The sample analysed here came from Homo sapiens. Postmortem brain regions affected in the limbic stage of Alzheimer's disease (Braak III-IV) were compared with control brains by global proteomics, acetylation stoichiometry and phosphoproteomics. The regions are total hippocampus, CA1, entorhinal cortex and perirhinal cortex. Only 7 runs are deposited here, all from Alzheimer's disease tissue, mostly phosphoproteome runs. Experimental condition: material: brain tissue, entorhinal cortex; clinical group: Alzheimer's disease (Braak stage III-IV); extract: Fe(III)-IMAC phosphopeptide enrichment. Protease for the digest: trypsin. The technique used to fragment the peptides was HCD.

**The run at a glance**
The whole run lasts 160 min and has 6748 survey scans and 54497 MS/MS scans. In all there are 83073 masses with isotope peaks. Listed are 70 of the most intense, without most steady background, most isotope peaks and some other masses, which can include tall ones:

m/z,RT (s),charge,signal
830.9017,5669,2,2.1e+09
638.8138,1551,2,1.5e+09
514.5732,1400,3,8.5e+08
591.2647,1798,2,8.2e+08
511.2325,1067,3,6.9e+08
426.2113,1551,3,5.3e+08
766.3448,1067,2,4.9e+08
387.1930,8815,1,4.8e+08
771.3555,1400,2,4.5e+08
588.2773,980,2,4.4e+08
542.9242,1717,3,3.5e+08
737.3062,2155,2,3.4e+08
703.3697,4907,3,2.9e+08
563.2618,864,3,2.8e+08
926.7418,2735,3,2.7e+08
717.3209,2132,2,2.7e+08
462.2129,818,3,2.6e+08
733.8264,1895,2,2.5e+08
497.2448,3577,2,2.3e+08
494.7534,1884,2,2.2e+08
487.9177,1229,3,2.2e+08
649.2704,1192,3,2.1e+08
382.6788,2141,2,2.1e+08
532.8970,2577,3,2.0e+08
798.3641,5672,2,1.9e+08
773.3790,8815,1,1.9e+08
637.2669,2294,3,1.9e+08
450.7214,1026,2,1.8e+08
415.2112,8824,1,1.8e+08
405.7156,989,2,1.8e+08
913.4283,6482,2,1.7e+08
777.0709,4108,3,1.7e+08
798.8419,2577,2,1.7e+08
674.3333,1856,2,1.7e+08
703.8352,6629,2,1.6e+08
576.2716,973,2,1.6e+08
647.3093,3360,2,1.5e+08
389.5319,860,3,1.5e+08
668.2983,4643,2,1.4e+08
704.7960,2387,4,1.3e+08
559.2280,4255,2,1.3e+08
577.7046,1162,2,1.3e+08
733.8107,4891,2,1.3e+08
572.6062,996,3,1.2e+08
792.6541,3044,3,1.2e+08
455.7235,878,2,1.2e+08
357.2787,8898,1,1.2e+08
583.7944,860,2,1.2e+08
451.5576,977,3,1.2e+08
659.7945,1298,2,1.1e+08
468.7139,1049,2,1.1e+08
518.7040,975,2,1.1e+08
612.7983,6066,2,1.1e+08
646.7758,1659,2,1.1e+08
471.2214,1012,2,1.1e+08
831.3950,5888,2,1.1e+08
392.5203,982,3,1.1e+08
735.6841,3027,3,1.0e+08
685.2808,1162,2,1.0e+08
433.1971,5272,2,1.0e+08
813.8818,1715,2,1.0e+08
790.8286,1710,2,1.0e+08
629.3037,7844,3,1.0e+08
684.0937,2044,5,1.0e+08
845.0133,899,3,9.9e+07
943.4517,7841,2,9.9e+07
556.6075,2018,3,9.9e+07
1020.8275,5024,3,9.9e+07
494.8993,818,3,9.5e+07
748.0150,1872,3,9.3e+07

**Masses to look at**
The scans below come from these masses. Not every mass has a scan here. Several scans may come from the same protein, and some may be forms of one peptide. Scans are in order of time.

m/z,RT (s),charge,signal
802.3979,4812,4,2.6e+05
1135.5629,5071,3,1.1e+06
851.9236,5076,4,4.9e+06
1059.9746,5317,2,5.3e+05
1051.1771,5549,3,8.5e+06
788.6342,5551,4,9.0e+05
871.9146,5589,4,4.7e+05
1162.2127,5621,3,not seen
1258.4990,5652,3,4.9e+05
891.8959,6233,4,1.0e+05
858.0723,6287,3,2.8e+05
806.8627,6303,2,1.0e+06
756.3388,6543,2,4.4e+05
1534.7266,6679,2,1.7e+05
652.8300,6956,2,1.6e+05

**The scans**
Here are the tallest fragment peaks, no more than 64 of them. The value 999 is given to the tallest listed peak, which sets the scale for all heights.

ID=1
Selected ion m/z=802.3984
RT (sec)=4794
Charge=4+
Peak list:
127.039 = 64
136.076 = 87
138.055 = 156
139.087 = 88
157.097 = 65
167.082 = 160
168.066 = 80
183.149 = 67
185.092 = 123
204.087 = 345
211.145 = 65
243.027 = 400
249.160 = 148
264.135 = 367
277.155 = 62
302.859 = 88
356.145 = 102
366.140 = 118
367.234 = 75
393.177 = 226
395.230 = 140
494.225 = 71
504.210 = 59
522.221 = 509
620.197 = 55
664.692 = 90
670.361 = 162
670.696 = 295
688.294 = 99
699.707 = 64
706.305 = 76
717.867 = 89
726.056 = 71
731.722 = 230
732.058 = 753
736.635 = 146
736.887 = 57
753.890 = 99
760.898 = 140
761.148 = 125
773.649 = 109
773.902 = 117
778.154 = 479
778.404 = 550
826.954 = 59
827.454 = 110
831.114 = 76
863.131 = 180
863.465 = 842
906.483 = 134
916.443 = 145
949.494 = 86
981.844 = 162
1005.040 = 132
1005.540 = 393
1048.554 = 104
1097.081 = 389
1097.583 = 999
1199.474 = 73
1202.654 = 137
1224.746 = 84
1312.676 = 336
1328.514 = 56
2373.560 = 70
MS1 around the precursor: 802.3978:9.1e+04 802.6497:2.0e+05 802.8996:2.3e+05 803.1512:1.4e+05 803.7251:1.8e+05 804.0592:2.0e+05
Best hit: S(+79.97)PPEEPSPLPSPTASPNHTLAPASPAPARPR
Conf.: high
From: Amphiphysin (AMPH, P49418)
Assignments:
167.082  b2-H3PO4
264.135  b3-H3PO4
356.145  PEE internal
393.177  b4-H3PO4
395.230  PSPL internal
522.221  b5-H3PO4
620.197  b5
670.361  y20+++
670.696  y20+++ M+1
706.305  b7-H3PO4
731.722  y22+++
826.954  y16++
827.454  y16++ M+1
863.131  y26+++
916.443  b9-H3PO4
1005.040  y20++
1048.554  y21++
1097.081  y22++
1097.583  y22++ M+1

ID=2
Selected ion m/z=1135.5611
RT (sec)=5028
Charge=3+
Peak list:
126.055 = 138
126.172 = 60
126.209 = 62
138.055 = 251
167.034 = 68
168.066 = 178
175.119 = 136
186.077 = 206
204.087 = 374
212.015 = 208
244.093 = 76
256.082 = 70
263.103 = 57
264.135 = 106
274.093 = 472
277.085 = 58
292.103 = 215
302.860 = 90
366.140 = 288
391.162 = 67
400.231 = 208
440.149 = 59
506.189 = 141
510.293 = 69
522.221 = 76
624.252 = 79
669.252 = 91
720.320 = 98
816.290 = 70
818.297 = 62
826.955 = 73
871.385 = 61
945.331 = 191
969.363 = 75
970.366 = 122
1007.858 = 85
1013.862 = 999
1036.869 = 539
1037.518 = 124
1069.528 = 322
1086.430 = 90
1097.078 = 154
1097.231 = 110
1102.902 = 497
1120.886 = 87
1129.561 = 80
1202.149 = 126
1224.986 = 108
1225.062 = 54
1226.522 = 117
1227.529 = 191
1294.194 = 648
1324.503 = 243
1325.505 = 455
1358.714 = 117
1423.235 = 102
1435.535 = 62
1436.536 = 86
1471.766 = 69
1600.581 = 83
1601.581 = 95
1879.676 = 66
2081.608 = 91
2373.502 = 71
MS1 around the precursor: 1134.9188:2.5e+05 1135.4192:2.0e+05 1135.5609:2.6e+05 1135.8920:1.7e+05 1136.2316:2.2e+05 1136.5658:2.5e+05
Best hit: TPS(+79.97)PPEEPSPLPSPTASPNHTLAPASPAPARPR
Conf.: low
Next best: T(+79.97)PSPPEEPSPLPSPTASPNHTLAPASPAPARPR (low)
From: Amphiphysin (AMPH, P49418)
Assignments for the leading candidate:
175.119  y1
510.293  y10++
720.320  b7-H3PO4
818.297  b7
826.955  y16++
1013.862  y30+++
1069.528  y31+++
1097.078  y22++
1102.902  precursor-H3PO4+++
1129.561  precursor-H2O+++
1202.149  y24++
1294.194  y26++
1358.714  y27++
1423.235  y28++
1471.766  y29++

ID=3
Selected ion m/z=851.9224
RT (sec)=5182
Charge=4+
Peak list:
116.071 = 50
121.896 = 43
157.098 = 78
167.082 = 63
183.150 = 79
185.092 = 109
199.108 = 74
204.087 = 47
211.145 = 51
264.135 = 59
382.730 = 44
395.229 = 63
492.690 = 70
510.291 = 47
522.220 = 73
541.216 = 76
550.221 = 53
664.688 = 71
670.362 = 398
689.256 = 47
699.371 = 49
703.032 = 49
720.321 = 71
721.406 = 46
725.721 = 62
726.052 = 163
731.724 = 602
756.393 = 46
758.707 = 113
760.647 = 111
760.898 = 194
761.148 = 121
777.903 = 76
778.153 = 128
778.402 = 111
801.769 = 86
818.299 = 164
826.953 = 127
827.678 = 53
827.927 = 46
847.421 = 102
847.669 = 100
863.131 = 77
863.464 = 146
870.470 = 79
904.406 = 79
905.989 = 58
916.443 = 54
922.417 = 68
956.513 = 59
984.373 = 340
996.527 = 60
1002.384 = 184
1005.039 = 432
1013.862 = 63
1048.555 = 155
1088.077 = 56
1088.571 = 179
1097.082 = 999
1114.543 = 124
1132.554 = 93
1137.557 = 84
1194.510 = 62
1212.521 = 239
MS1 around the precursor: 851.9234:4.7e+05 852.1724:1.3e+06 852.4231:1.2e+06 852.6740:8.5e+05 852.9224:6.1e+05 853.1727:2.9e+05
Compared with scan 1, the neutral mass is about 198.10 Da heavier. Shared peaks include that scan's y16++, y20++, y20+++, y21++, y22++, y22+++ and y26+++. Shifted by that mass: that scan's b5 to 818.299 (b7 here).
Best hit: TPS(+79.97)PPEEPSPLPSPTASPNHTLAPASPAPARPR
Conf.: moderate
Next best: T(+79.97)PSPPEEPSPLPSPTASPNHTLAPASPAPARPR (very low)
From: Amphiphysin (AMPH, P49418)
Assignments for the leading candidate:
157.098  PS-CO internal
167.082  PS-H2O internal
183.150  PL-CO internal
185.092  PS internal
199.108  b2
211.145  PL internal
382.730  y7++
395.229  PSPL internal
510.291  y10++
670.362  y20+++
689.256  b6
699.371  y21+++
720.321  b7-H3PO4
721.406  y14++
731.724  y22+++
760.647  y30++++
760.898  y30++++ M+1
761.148  y30++++ M+2
801.769  y24+++
818.299  b7
826.953  y16++
847.421  precursor-H2O++++
847.669  precursor-NH3++++
863.131  y26+++
863.464  y26+++ M+1
870.470  y17++
904.406  b9-H3PO4
905.989  y18++
956.513  y19++
984.373  b9-H2O
996.527  y20-NH3++
1002.384  b9
1005.039  y20++
1013.862  y30+++
1048.555  y21++
1088.077  y22-H2O++
1088.571  y22-NH3++
1097.082  y22++
1114.543  b11-H3PO4
1194.510  b11-H2O
1212.521  b11

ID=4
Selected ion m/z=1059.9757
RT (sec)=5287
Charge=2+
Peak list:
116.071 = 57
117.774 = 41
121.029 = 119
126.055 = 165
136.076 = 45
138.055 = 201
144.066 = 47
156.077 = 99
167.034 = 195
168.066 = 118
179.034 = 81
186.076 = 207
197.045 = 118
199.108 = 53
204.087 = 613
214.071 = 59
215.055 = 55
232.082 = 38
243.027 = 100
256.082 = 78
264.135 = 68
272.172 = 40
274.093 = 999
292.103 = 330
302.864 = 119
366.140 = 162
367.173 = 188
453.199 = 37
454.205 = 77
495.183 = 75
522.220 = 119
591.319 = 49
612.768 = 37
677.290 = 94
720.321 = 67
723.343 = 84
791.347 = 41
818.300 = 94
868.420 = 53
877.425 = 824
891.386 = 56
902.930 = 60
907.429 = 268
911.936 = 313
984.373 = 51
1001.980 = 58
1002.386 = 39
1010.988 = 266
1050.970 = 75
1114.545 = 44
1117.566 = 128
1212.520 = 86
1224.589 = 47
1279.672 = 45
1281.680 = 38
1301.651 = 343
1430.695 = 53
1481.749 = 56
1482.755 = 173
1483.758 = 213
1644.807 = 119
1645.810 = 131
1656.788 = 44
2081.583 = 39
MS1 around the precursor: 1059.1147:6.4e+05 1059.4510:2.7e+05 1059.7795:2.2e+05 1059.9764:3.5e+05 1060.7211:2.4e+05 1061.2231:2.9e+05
Best hit: TPS(+79.97)PPEEPSPLPSPTASPNH
Conf.: high
From: Amphiphysin (AMPH, P49418)
Assignments:
156.077  y1
199.108  b2
367.173  y3
453.199  PPEE internal
454.205  y4
720.321  b7-H3PO4
723.343  y7
818.300  b7
868.420  y17-H2O++
877.425  y17++
907.429  y9
911.936  y18-H3PO4++
984.373  b9-H2O
1002.386  b9
1010.988  precursor-H3PO4++
1050.970  precursor-H2O++
1114.545  b11-H3PO4
1117.566  y11
1212.520  b11
1301.651  y13
1430.695  y14
1656.788  y16

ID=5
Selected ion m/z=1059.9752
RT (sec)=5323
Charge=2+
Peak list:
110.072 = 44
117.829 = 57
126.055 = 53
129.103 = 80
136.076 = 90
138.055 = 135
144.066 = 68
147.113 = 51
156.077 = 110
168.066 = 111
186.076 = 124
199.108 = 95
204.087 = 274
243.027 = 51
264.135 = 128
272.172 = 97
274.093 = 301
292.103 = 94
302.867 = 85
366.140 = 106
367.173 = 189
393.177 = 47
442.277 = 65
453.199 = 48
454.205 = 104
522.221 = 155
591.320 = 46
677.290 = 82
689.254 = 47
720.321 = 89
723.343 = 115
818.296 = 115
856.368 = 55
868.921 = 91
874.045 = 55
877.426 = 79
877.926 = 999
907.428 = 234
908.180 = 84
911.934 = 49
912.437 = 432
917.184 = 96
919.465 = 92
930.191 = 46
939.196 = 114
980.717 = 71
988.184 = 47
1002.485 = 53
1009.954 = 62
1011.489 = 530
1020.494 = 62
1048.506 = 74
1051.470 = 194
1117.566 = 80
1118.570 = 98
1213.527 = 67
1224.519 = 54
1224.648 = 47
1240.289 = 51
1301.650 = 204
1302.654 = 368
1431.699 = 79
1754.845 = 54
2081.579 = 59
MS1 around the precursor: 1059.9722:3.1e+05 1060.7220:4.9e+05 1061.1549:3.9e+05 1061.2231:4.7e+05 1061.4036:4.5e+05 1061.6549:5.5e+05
Same precursor as scan 4. Shared peaks include scan 4's y1, y3, y4, y7, y9, y11, y13 and y17++.
Best hit: TPS(+79.97)PPEEPSPLPSPTASPNH
Conf.: high
From: Amphiphysin (AMPH, P49418)
Assignments:
110.072  H immonium
156.077  y1
199.108  b2
367.173  y3
453.199  PPEE internal
454.205  y4
689.254  b6
720.321  b7-H3PO4
723.343  y7
818.296  b7
877.426  y17++
907.428  y9
911.934  y18-H3PO4++
1051.470  precursor-NH3++
1117.566  y11
1118.570  y11 M+1
1301.650  y13

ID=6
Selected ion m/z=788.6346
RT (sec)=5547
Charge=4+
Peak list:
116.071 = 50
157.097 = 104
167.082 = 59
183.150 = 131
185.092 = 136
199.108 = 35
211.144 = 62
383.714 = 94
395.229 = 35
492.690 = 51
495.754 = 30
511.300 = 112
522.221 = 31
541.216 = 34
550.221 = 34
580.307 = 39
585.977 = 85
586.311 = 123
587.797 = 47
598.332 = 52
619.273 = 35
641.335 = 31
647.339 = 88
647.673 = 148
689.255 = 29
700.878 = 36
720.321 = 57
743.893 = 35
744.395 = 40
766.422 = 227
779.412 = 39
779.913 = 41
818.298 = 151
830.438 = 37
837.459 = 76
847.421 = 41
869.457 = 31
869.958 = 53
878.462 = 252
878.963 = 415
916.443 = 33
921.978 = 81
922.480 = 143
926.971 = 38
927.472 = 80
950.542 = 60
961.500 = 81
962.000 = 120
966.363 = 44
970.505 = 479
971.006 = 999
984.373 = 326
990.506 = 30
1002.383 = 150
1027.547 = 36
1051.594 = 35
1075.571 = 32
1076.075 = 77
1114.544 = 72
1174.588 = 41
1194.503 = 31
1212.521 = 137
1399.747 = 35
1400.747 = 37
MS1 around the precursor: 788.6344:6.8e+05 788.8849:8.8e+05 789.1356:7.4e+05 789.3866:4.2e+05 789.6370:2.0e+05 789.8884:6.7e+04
Relative to scan 4, the neutral mass is about 1032.57 Da heavier. Shared peaks include scan 4's b2, b7, b9 and b11. Shifted by that mass: that scan's y3 to 1399.747 (y14 here).
Best hit: TPS(+79.97)PPEEPSPLPSPTASPNHTLAPASPAPAR
Conf.: high
Next best: T(+79.97)PSPPEEPSPLPSPTASPNHTLAPASPAPAR (very low)
From: Amphiphysin (AMPH, P49418)
Assignments for the leading candidate:
157.097  PS-CO internal
167.082  PS-H2O internal
183.150  PL-CO internal
185.092  PS internal
199.108  b2
211.144  PL internal
383.714  y8++
395.229  PSPL internal
511.300  y5
585.977  y18+++
586.311  y12-NH3++
598.332  y6
647.339  y20+++
647.673  y20+++ M+1
689.255  b6
720.321  b7-H3PO4
743.893  y15++
744.395  y15++ M+1
766.422  y8
779.412  y16++
779.913  y16++ M+1
818.298  b7
837.459  y9
869.457  y18-H2O++
869.958  y18-H2O++ M+1
878.462  y18++
878.963  y18++ M+1
921.978  y19++
922.480  y19++ M+1
950.542  y10
961.500  y20-H2O++
962.000  y20-NH3++
970.505  y20++
971.006  y20++ M+1
984.373  b9-H2O
1002.383  b9
1051.594  y11
1075.571  y22++
1076.075  y22++ M+1
1114.544  b11-H3PO4
1194.503  b11-H2O
1212.521  b11
1399.747  y14
1400.747  y14 M+1

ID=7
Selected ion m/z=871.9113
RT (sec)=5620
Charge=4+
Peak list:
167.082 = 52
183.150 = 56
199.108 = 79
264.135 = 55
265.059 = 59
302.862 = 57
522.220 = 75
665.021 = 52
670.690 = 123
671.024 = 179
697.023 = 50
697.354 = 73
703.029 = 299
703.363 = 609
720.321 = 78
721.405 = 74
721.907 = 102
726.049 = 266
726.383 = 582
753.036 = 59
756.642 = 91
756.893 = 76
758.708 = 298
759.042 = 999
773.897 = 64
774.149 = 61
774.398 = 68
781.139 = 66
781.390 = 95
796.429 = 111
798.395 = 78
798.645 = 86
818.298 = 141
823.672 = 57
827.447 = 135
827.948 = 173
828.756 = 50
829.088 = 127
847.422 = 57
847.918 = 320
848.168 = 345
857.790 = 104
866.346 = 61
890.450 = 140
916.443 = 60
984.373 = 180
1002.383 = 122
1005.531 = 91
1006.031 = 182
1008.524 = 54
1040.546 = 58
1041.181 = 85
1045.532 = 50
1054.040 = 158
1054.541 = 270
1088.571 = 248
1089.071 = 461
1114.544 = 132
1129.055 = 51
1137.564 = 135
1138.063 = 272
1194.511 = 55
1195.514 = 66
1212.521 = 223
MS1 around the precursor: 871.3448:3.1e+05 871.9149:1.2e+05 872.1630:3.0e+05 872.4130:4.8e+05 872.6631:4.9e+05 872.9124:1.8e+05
Best hit: TPS(+79.97)PPEEPSPLPSPTAS(+79.97)PNHTLAPASPAPARPR
Conf.: very low
Next best: TPS(+79.97)PPEEPSPLPS(+79.97)PTASPNHTLAPASPAPARPR (very low)
From: Amphiphysin (AMPH, P49418), if the peptide is right
Assignments for the leading candidate:
199.108  b2
697.023  y20+++
697.354  y20+++ M+1
720.321  b7-H3PO4
721.405  y14++
721.907  y14++ M+1
818.298  b7
847.422  precursor-H3PO4++++
984.373  b9-H2O
1002.383  b9
1114.544  b11-H3PO4
1194.511  b11-H2O
1195.514  b11-H2O M+1
1212.521  b11

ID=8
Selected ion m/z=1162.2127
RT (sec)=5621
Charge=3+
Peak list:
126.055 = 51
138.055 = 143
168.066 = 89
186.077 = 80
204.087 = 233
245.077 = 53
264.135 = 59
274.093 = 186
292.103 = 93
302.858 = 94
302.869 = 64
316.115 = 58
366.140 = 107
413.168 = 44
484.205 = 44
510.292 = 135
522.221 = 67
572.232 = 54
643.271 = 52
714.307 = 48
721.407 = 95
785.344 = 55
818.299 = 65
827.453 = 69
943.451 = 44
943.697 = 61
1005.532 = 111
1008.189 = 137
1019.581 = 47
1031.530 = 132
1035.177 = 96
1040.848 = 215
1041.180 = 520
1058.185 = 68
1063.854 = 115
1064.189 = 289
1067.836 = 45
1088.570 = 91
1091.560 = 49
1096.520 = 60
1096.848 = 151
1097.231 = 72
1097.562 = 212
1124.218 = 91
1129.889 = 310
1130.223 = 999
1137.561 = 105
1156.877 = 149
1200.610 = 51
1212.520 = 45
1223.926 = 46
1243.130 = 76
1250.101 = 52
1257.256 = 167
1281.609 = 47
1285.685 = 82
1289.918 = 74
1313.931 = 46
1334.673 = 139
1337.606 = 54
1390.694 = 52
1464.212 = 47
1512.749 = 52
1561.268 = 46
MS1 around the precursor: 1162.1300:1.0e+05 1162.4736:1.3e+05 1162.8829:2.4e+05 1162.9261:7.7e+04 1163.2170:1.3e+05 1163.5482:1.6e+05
Best hit: T(+79.97)PSPPEEPSPLPS(+79.97)PTASPNHTLAPASPAPARPR
Conf.: very low
Next best: T(+79.97)PSPPEEPSPLPSPTAS(+79.97)PNHTLAPASPAPARPR (very low); TPS(+79.97)PPEEPSPLPS(+79.97)PTASPNHTLAPASPAPARPR (very low); TPS(+79.97)PPEEPSPLPSPTAS(+79.97)PNHTLAPASPAPARPR (very low)
From: Amphiphysin (AMPH, P49418), if the peptide is right
Assignments for the leading candidate:
510.292  y10++
721.407  y14++
818.299  b7
1019.581  y10
1212.520  b11

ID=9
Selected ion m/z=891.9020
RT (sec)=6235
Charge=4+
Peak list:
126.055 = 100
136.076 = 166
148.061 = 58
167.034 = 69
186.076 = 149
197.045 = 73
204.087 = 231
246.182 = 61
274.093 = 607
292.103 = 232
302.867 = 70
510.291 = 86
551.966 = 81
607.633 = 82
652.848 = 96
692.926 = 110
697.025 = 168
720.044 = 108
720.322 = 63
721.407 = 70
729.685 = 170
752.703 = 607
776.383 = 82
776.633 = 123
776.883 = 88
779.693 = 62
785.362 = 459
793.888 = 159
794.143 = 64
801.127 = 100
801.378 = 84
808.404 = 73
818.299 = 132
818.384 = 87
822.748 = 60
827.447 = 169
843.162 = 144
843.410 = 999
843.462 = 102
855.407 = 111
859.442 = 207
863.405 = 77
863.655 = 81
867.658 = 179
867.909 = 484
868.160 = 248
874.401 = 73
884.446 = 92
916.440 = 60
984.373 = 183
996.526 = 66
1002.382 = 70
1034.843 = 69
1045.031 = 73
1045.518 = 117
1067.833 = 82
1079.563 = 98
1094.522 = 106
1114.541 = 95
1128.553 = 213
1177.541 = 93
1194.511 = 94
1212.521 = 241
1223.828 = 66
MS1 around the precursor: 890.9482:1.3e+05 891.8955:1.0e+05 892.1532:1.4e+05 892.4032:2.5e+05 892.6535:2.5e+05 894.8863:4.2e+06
Best hit: TPS(+79.97)PPEEPSPLPS(+79.97)PTAS(+79.97)PNHTLAPASPAPARPR
Conf.: very low
Next best: T(+79.97)PSPPEEPSPLPS(+79.97)PTAS(+79.97)PNHTLAPASPAPARPR (very low)
From: Amphiphysin (AMPH, P49418), if the peptide is right
Assignments for the leading candidate:
510.291  y10++
697.025  y20+++
720.322  b7-H3PO4
721.407  y14++
818.299  b7
916.440  y26+++
984.373  b9-H2O
1002.382  b9
1045.031  y20++
1114.541  b11-H3PO4
1194.511  b11-H2O
1212.521  b11

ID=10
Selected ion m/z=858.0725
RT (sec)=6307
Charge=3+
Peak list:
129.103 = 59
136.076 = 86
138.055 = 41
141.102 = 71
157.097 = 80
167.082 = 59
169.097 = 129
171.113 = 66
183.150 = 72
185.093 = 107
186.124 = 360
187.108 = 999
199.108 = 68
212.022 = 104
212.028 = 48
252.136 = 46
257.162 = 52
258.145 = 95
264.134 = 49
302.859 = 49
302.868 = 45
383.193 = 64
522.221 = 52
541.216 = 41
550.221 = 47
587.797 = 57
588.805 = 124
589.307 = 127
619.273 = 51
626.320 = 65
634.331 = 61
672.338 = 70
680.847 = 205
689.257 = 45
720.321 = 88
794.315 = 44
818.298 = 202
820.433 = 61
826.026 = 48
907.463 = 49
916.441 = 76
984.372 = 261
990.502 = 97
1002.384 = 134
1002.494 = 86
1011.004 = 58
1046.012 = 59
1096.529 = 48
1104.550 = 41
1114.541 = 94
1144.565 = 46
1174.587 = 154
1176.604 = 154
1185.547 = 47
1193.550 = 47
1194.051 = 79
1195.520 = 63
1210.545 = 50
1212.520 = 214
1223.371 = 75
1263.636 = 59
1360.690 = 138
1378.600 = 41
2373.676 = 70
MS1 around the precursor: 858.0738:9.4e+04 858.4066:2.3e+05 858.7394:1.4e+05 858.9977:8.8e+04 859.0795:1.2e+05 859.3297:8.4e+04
Compared with scan 4, the neutral mass is about 453.26 Da heavier. The peaks in common include that scan's b2, b7, b9 and b11. Moved by the same mass: scan 4's y3 to 820.433 (y8 here), y4 to 907.463 (y9 here), y7 to 1176.604 (y12 here), y9 to 1360.690 (y14 here).
Best hit: TPS(+79.97)PPEEPSPLPSPTASPNHTLAPA
Conf.: moderate
Next best: T(+79.97)PSPPEEPSPLPSPTASPNHTLAPA (very low)
From: Amphiphysin (AMPH, P49418)
Assignments for the leading candidate:
157.097  PS-CO internal
167.082  PS-H2O internal
169.097  y2-H2O
171.113  a2
185.093  PS internal
187.108  y2
199.108  b2
258.145  y3
383.193  PSPT internal
588.805  y12++
589.307  y12++ M+1
634.331  PNHTLA internal
672.338  y14-NH3++
680.847  y14++
689.257  b6
720.321  b7-H3PO4
818.298  b7
820.433  y8
907.463  y9
984.372  b9-H2O
1002.384  b9
1114.541  b11-H3PO4
1144.565  b23-H3PO4++
1176.604  y12
1193.550  b23++
1194.051  b23++ M+1
1212.520  b11
1263.636  y13
1360.690  y14
1378.600  b13-H2O

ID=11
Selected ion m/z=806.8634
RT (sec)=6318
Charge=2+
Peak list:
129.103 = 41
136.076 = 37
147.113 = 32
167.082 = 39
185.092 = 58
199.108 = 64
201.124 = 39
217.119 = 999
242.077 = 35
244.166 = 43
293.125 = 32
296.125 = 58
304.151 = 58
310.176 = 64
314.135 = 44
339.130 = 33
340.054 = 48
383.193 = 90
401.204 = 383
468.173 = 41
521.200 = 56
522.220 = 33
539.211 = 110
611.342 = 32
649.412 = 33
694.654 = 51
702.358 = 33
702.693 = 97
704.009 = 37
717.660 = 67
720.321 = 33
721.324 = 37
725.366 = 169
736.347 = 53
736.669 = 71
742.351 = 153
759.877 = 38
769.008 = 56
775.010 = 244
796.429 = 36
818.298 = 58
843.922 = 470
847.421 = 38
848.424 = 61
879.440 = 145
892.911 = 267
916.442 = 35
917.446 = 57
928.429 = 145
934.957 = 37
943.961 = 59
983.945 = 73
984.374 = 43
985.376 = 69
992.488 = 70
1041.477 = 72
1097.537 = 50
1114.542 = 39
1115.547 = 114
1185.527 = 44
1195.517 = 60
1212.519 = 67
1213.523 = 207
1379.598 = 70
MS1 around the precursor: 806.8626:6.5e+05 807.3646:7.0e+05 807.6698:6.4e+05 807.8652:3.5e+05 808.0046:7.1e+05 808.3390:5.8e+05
Relative to scan 5, this peptide measures about 506.22 Da lighter. Recurring here: scan 5's b7. Shifted by that mass: scan 5's y7 to 217.119 (y2 here), y9 to 401.204 (y4 here), y11 to 611.342 (y6 here).
Best hit: T(+79.97)PSPPEEPSPLPSPT
Conf.: low
Next best: TPS(+79.97)PPEEPSPLPSPT (very low); TPSPPEEPS(+79.97)PLPSPT (very low)
From: Amphiphysin (AMPH, P49418)
Assignments for the leading candidate:
199.108  y2-H2O
217.119  y2
296.125  EPS-H2O internal
304.151  y3
314.135  EPS internal
383.193  y4-H2O
401.204  y4
611.342  y6
720.321  b7-H3PO4
818.298  b7
984.374  b9-H2O
1114.542  b11-H3PO4
1212.519  b11

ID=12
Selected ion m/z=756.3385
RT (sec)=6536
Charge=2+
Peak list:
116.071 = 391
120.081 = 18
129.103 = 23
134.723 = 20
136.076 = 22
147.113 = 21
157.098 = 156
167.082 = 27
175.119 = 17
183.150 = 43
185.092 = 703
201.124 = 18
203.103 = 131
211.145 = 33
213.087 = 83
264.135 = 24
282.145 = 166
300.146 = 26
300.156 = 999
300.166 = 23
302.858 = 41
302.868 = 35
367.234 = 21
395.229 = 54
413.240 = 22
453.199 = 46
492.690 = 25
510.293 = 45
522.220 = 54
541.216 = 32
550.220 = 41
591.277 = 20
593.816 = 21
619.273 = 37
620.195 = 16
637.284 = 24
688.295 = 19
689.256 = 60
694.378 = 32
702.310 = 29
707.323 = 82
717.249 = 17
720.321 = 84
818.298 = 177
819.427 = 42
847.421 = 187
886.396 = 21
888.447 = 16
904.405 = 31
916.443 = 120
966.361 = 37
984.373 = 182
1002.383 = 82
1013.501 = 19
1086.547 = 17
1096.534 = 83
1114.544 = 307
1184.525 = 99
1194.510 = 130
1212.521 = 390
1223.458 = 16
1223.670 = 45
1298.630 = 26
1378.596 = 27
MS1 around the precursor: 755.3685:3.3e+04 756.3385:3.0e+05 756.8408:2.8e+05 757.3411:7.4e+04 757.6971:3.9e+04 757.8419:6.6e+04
Relative to scan 5, the neutral mass is about 607.27 Da lighter. Recurring here: scan 5's b6 and b7. Moved by the same mass: that scan's y7 to 116.071 (y1 here), y9 to 300.156 (y3 here), y11 to 510.293 (y5 here), y13 to 694.378 (y7 here).
Best hit: T(+79.97)PSPPEEPSPLPSP
Conf.: moderate
Next best: TPS(+79.97)PPEEPSPLPSP (very low)
From: Amphiphysin (AMPH, P49418)
Assignments for the leading candidate:
116.071  y1
183.150  PL-CO internal
185.092  y2-H2O
203.103  y2
211.145  PL internal
282.145  y3-H2O
300.156  y3
395.229  y4-H2O
413.240  y4
453.199  PPEE internal
510.293  y5
591.277  b6-H3PO4
637.284  PSPPEE internal
689.256  b6
694.378  y7
720.321  b7-H3PO4
818.298  b7
904.405  b9-H3PO4
984.373  b9-H2O
1002.383  b9
1114.544  b11-H3PO4
1184.525  a11
1194.510  b11-H2O
1212.521  b11
1298.630  b13-H3PO4
1378.596  b13-H2O

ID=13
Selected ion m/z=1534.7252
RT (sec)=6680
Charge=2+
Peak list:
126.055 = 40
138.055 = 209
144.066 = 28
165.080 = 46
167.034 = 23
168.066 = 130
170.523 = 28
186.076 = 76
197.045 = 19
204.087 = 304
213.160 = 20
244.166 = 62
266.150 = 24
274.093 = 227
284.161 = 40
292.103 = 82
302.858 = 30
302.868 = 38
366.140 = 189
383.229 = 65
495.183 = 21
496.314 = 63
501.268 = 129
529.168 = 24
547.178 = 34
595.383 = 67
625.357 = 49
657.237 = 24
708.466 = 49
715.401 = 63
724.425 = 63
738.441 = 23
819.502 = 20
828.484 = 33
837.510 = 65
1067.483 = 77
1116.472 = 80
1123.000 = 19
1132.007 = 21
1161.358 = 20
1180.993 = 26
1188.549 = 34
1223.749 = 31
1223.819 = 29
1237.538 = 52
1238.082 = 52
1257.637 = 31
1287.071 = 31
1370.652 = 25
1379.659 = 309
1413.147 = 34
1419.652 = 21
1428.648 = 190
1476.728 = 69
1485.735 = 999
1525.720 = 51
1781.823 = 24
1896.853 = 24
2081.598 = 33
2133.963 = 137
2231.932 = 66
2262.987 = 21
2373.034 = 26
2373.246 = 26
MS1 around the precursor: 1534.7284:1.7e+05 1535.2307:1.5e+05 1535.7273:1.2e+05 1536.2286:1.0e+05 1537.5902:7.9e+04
Best hit: VIPSVVIEPAS(+79.97)N(+0.98)HEEEGENEITIGAEPK
Conf.: high
From: Amphiphysin (AMPH, P49418)
Assignments:
213.160  b2
244.166  y2
266.150  PSV-H2O internal
284.161  PSV internal
383.229  PSVV internal
496.314  b5
501.268  y5
595.383  b6
625.357  PSVVIE internal
708.466  b7
715.401  y7
819.502  b8-H2O
828.484  y8
837.510  b8
1067.483  y20-H3PO4++
1116.472  y20++
1132.007  y21-H3PO4++
1180.993  y21++
1188.549  y22-H3PO4++
1237.538  y22++
1238.082  y23-H3PO4++
1257.637  y12
1287.071  y23++
1379.659  y26-H3PO4++
1413.147  b26++
1419.652  y26-H2O++
1428.648  y26++
1485.735  precursor-H3PO4++
1525.720  precursor-H2O++
1781.823  y16
1896.853  y17
2133.963  y20-H3PO4
2231.932  y20
2262.987  y21-H3PO4

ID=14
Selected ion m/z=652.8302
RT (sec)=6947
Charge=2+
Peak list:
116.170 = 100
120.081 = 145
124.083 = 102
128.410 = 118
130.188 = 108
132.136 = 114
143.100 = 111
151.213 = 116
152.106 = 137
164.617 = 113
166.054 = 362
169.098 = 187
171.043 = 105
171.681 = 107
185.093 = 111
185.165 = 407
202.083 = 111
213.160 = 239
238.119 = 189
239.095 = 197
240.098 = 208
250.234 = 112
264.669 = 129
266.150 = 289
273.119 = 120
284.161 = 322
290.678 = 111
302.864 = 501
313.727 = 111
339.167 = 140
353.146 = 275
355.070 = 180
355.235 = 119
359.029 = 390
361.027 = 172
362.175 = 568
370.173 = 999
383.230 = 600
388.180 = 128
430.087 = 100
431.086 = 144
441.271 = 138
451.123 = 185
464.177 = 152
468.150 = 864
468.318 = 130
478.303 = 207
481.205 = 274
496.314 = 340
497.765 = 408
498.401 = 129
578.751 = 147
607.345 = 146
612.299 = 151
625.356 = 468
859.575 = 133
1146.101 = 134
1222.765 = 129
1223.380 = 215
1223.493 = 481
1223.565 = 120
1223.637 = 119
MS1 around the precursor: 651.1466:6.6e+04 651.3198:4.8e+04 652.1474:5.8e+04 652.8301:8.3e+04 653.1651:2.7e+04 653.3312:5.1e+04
Relative to scan 13, the neutral mass is about 1763.79 Da lighter. Recurring here: that scan's b2 and b5. Shifted by that mass: that scan's y20 to 468.150 (y4 here).
Best hit: VIPSVVIEPAS(+79.97)N
Conf.: very high
From: Amphiphysin (AMPH, P49418)
Assignments:
185.165  a2
202.083  y2-H3PO4
213.160  b2
266.150  PSV-H2O internal
273.119  y3-H3PO4
284.161  PSV internal
370.173  y4-H3PO4
383.230  PSVV internal
441.271  VVIE internal
451.123  y4-NH3
468.150  y4
468.318  a5
478.303  b5-H2O
496.314  b5
612.299  y6-H3PO4
625.356  PSVVIE internal

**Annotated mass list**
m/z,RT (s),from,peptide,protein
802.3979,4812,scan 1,S(+79.97)PPEEPSPLPSPTASPNHTLAPASPAPARPR,AMPH
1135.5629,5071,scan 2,TPS(+79.97)PPEEPSPLPSPTASPNHTLAPASPAPARPR (site uncertain),AMPH
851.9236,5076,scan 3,TPS(+79.97)PPEEPSPLPSPTASPNHTLAPASPAPARPR (site uncertain),AMPH
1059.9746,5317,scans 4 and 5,TPS(+79.97)PPEEPSPLPSPTASPNH,AMPH
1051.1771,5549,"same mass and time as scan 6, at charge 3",TPS(+79.97)PPEEPSPLPSPTASPNHTLAPASPAPAR (site uncertain),AMPH
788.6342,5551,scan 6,TPS(+79.97)PPEEPSPLPSPTASPNHTLAPASPAPAR (site uncertain),AMPH
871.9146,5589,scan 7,TPS(+79.97)PPEEPSPLPSPTAS(+79.97)PNHTLAPASPAPARPR (only a guess),"AMPH, if the peptide is right"
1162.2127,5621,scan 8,T(+79.97)PSPPEEPSPLPS(+79.97)PTASPNHTLAPASPAPARPR (only a guess),"AMPH, if the peptide is right"
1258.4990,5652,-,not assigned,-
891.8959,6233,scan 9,TPS(+79.97)PPEEPSPLPS(+79.97)PTAS(+79.97)PNHTLAPASPAPARPR (only a guess),"AMPH, if the peptide is right"
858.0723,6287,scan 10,TPS(+79.97)PPEEPSPLPSPTASPNHTLAPA (site uncertain),AMPH
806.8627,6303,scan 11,T(+79.97)PSPPEEPSPLPSPT (site uncertain),AMPH
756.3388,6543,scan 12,T(+79.97)PSPPEEPSPLPSP (site uncertain),AMPH
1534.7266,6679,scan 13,VIPSVVIEPAS(+79.97)N(+0.98)HEEEGENEITIGAEPK,AMPH
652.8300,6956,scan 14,VIPSVVIEPAS(+79.97)N,AMPH

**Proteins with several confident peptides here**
- Scans 1, 2, 3, 4, 5, 6, 10, 11, 12, 13 and 14: 9 peptides of Amphiphysin (AMPH, P49418). These scans cover residues 260-292 and 539-566 of its 695 residues. Scans 7, 8 and 9 may belong here too.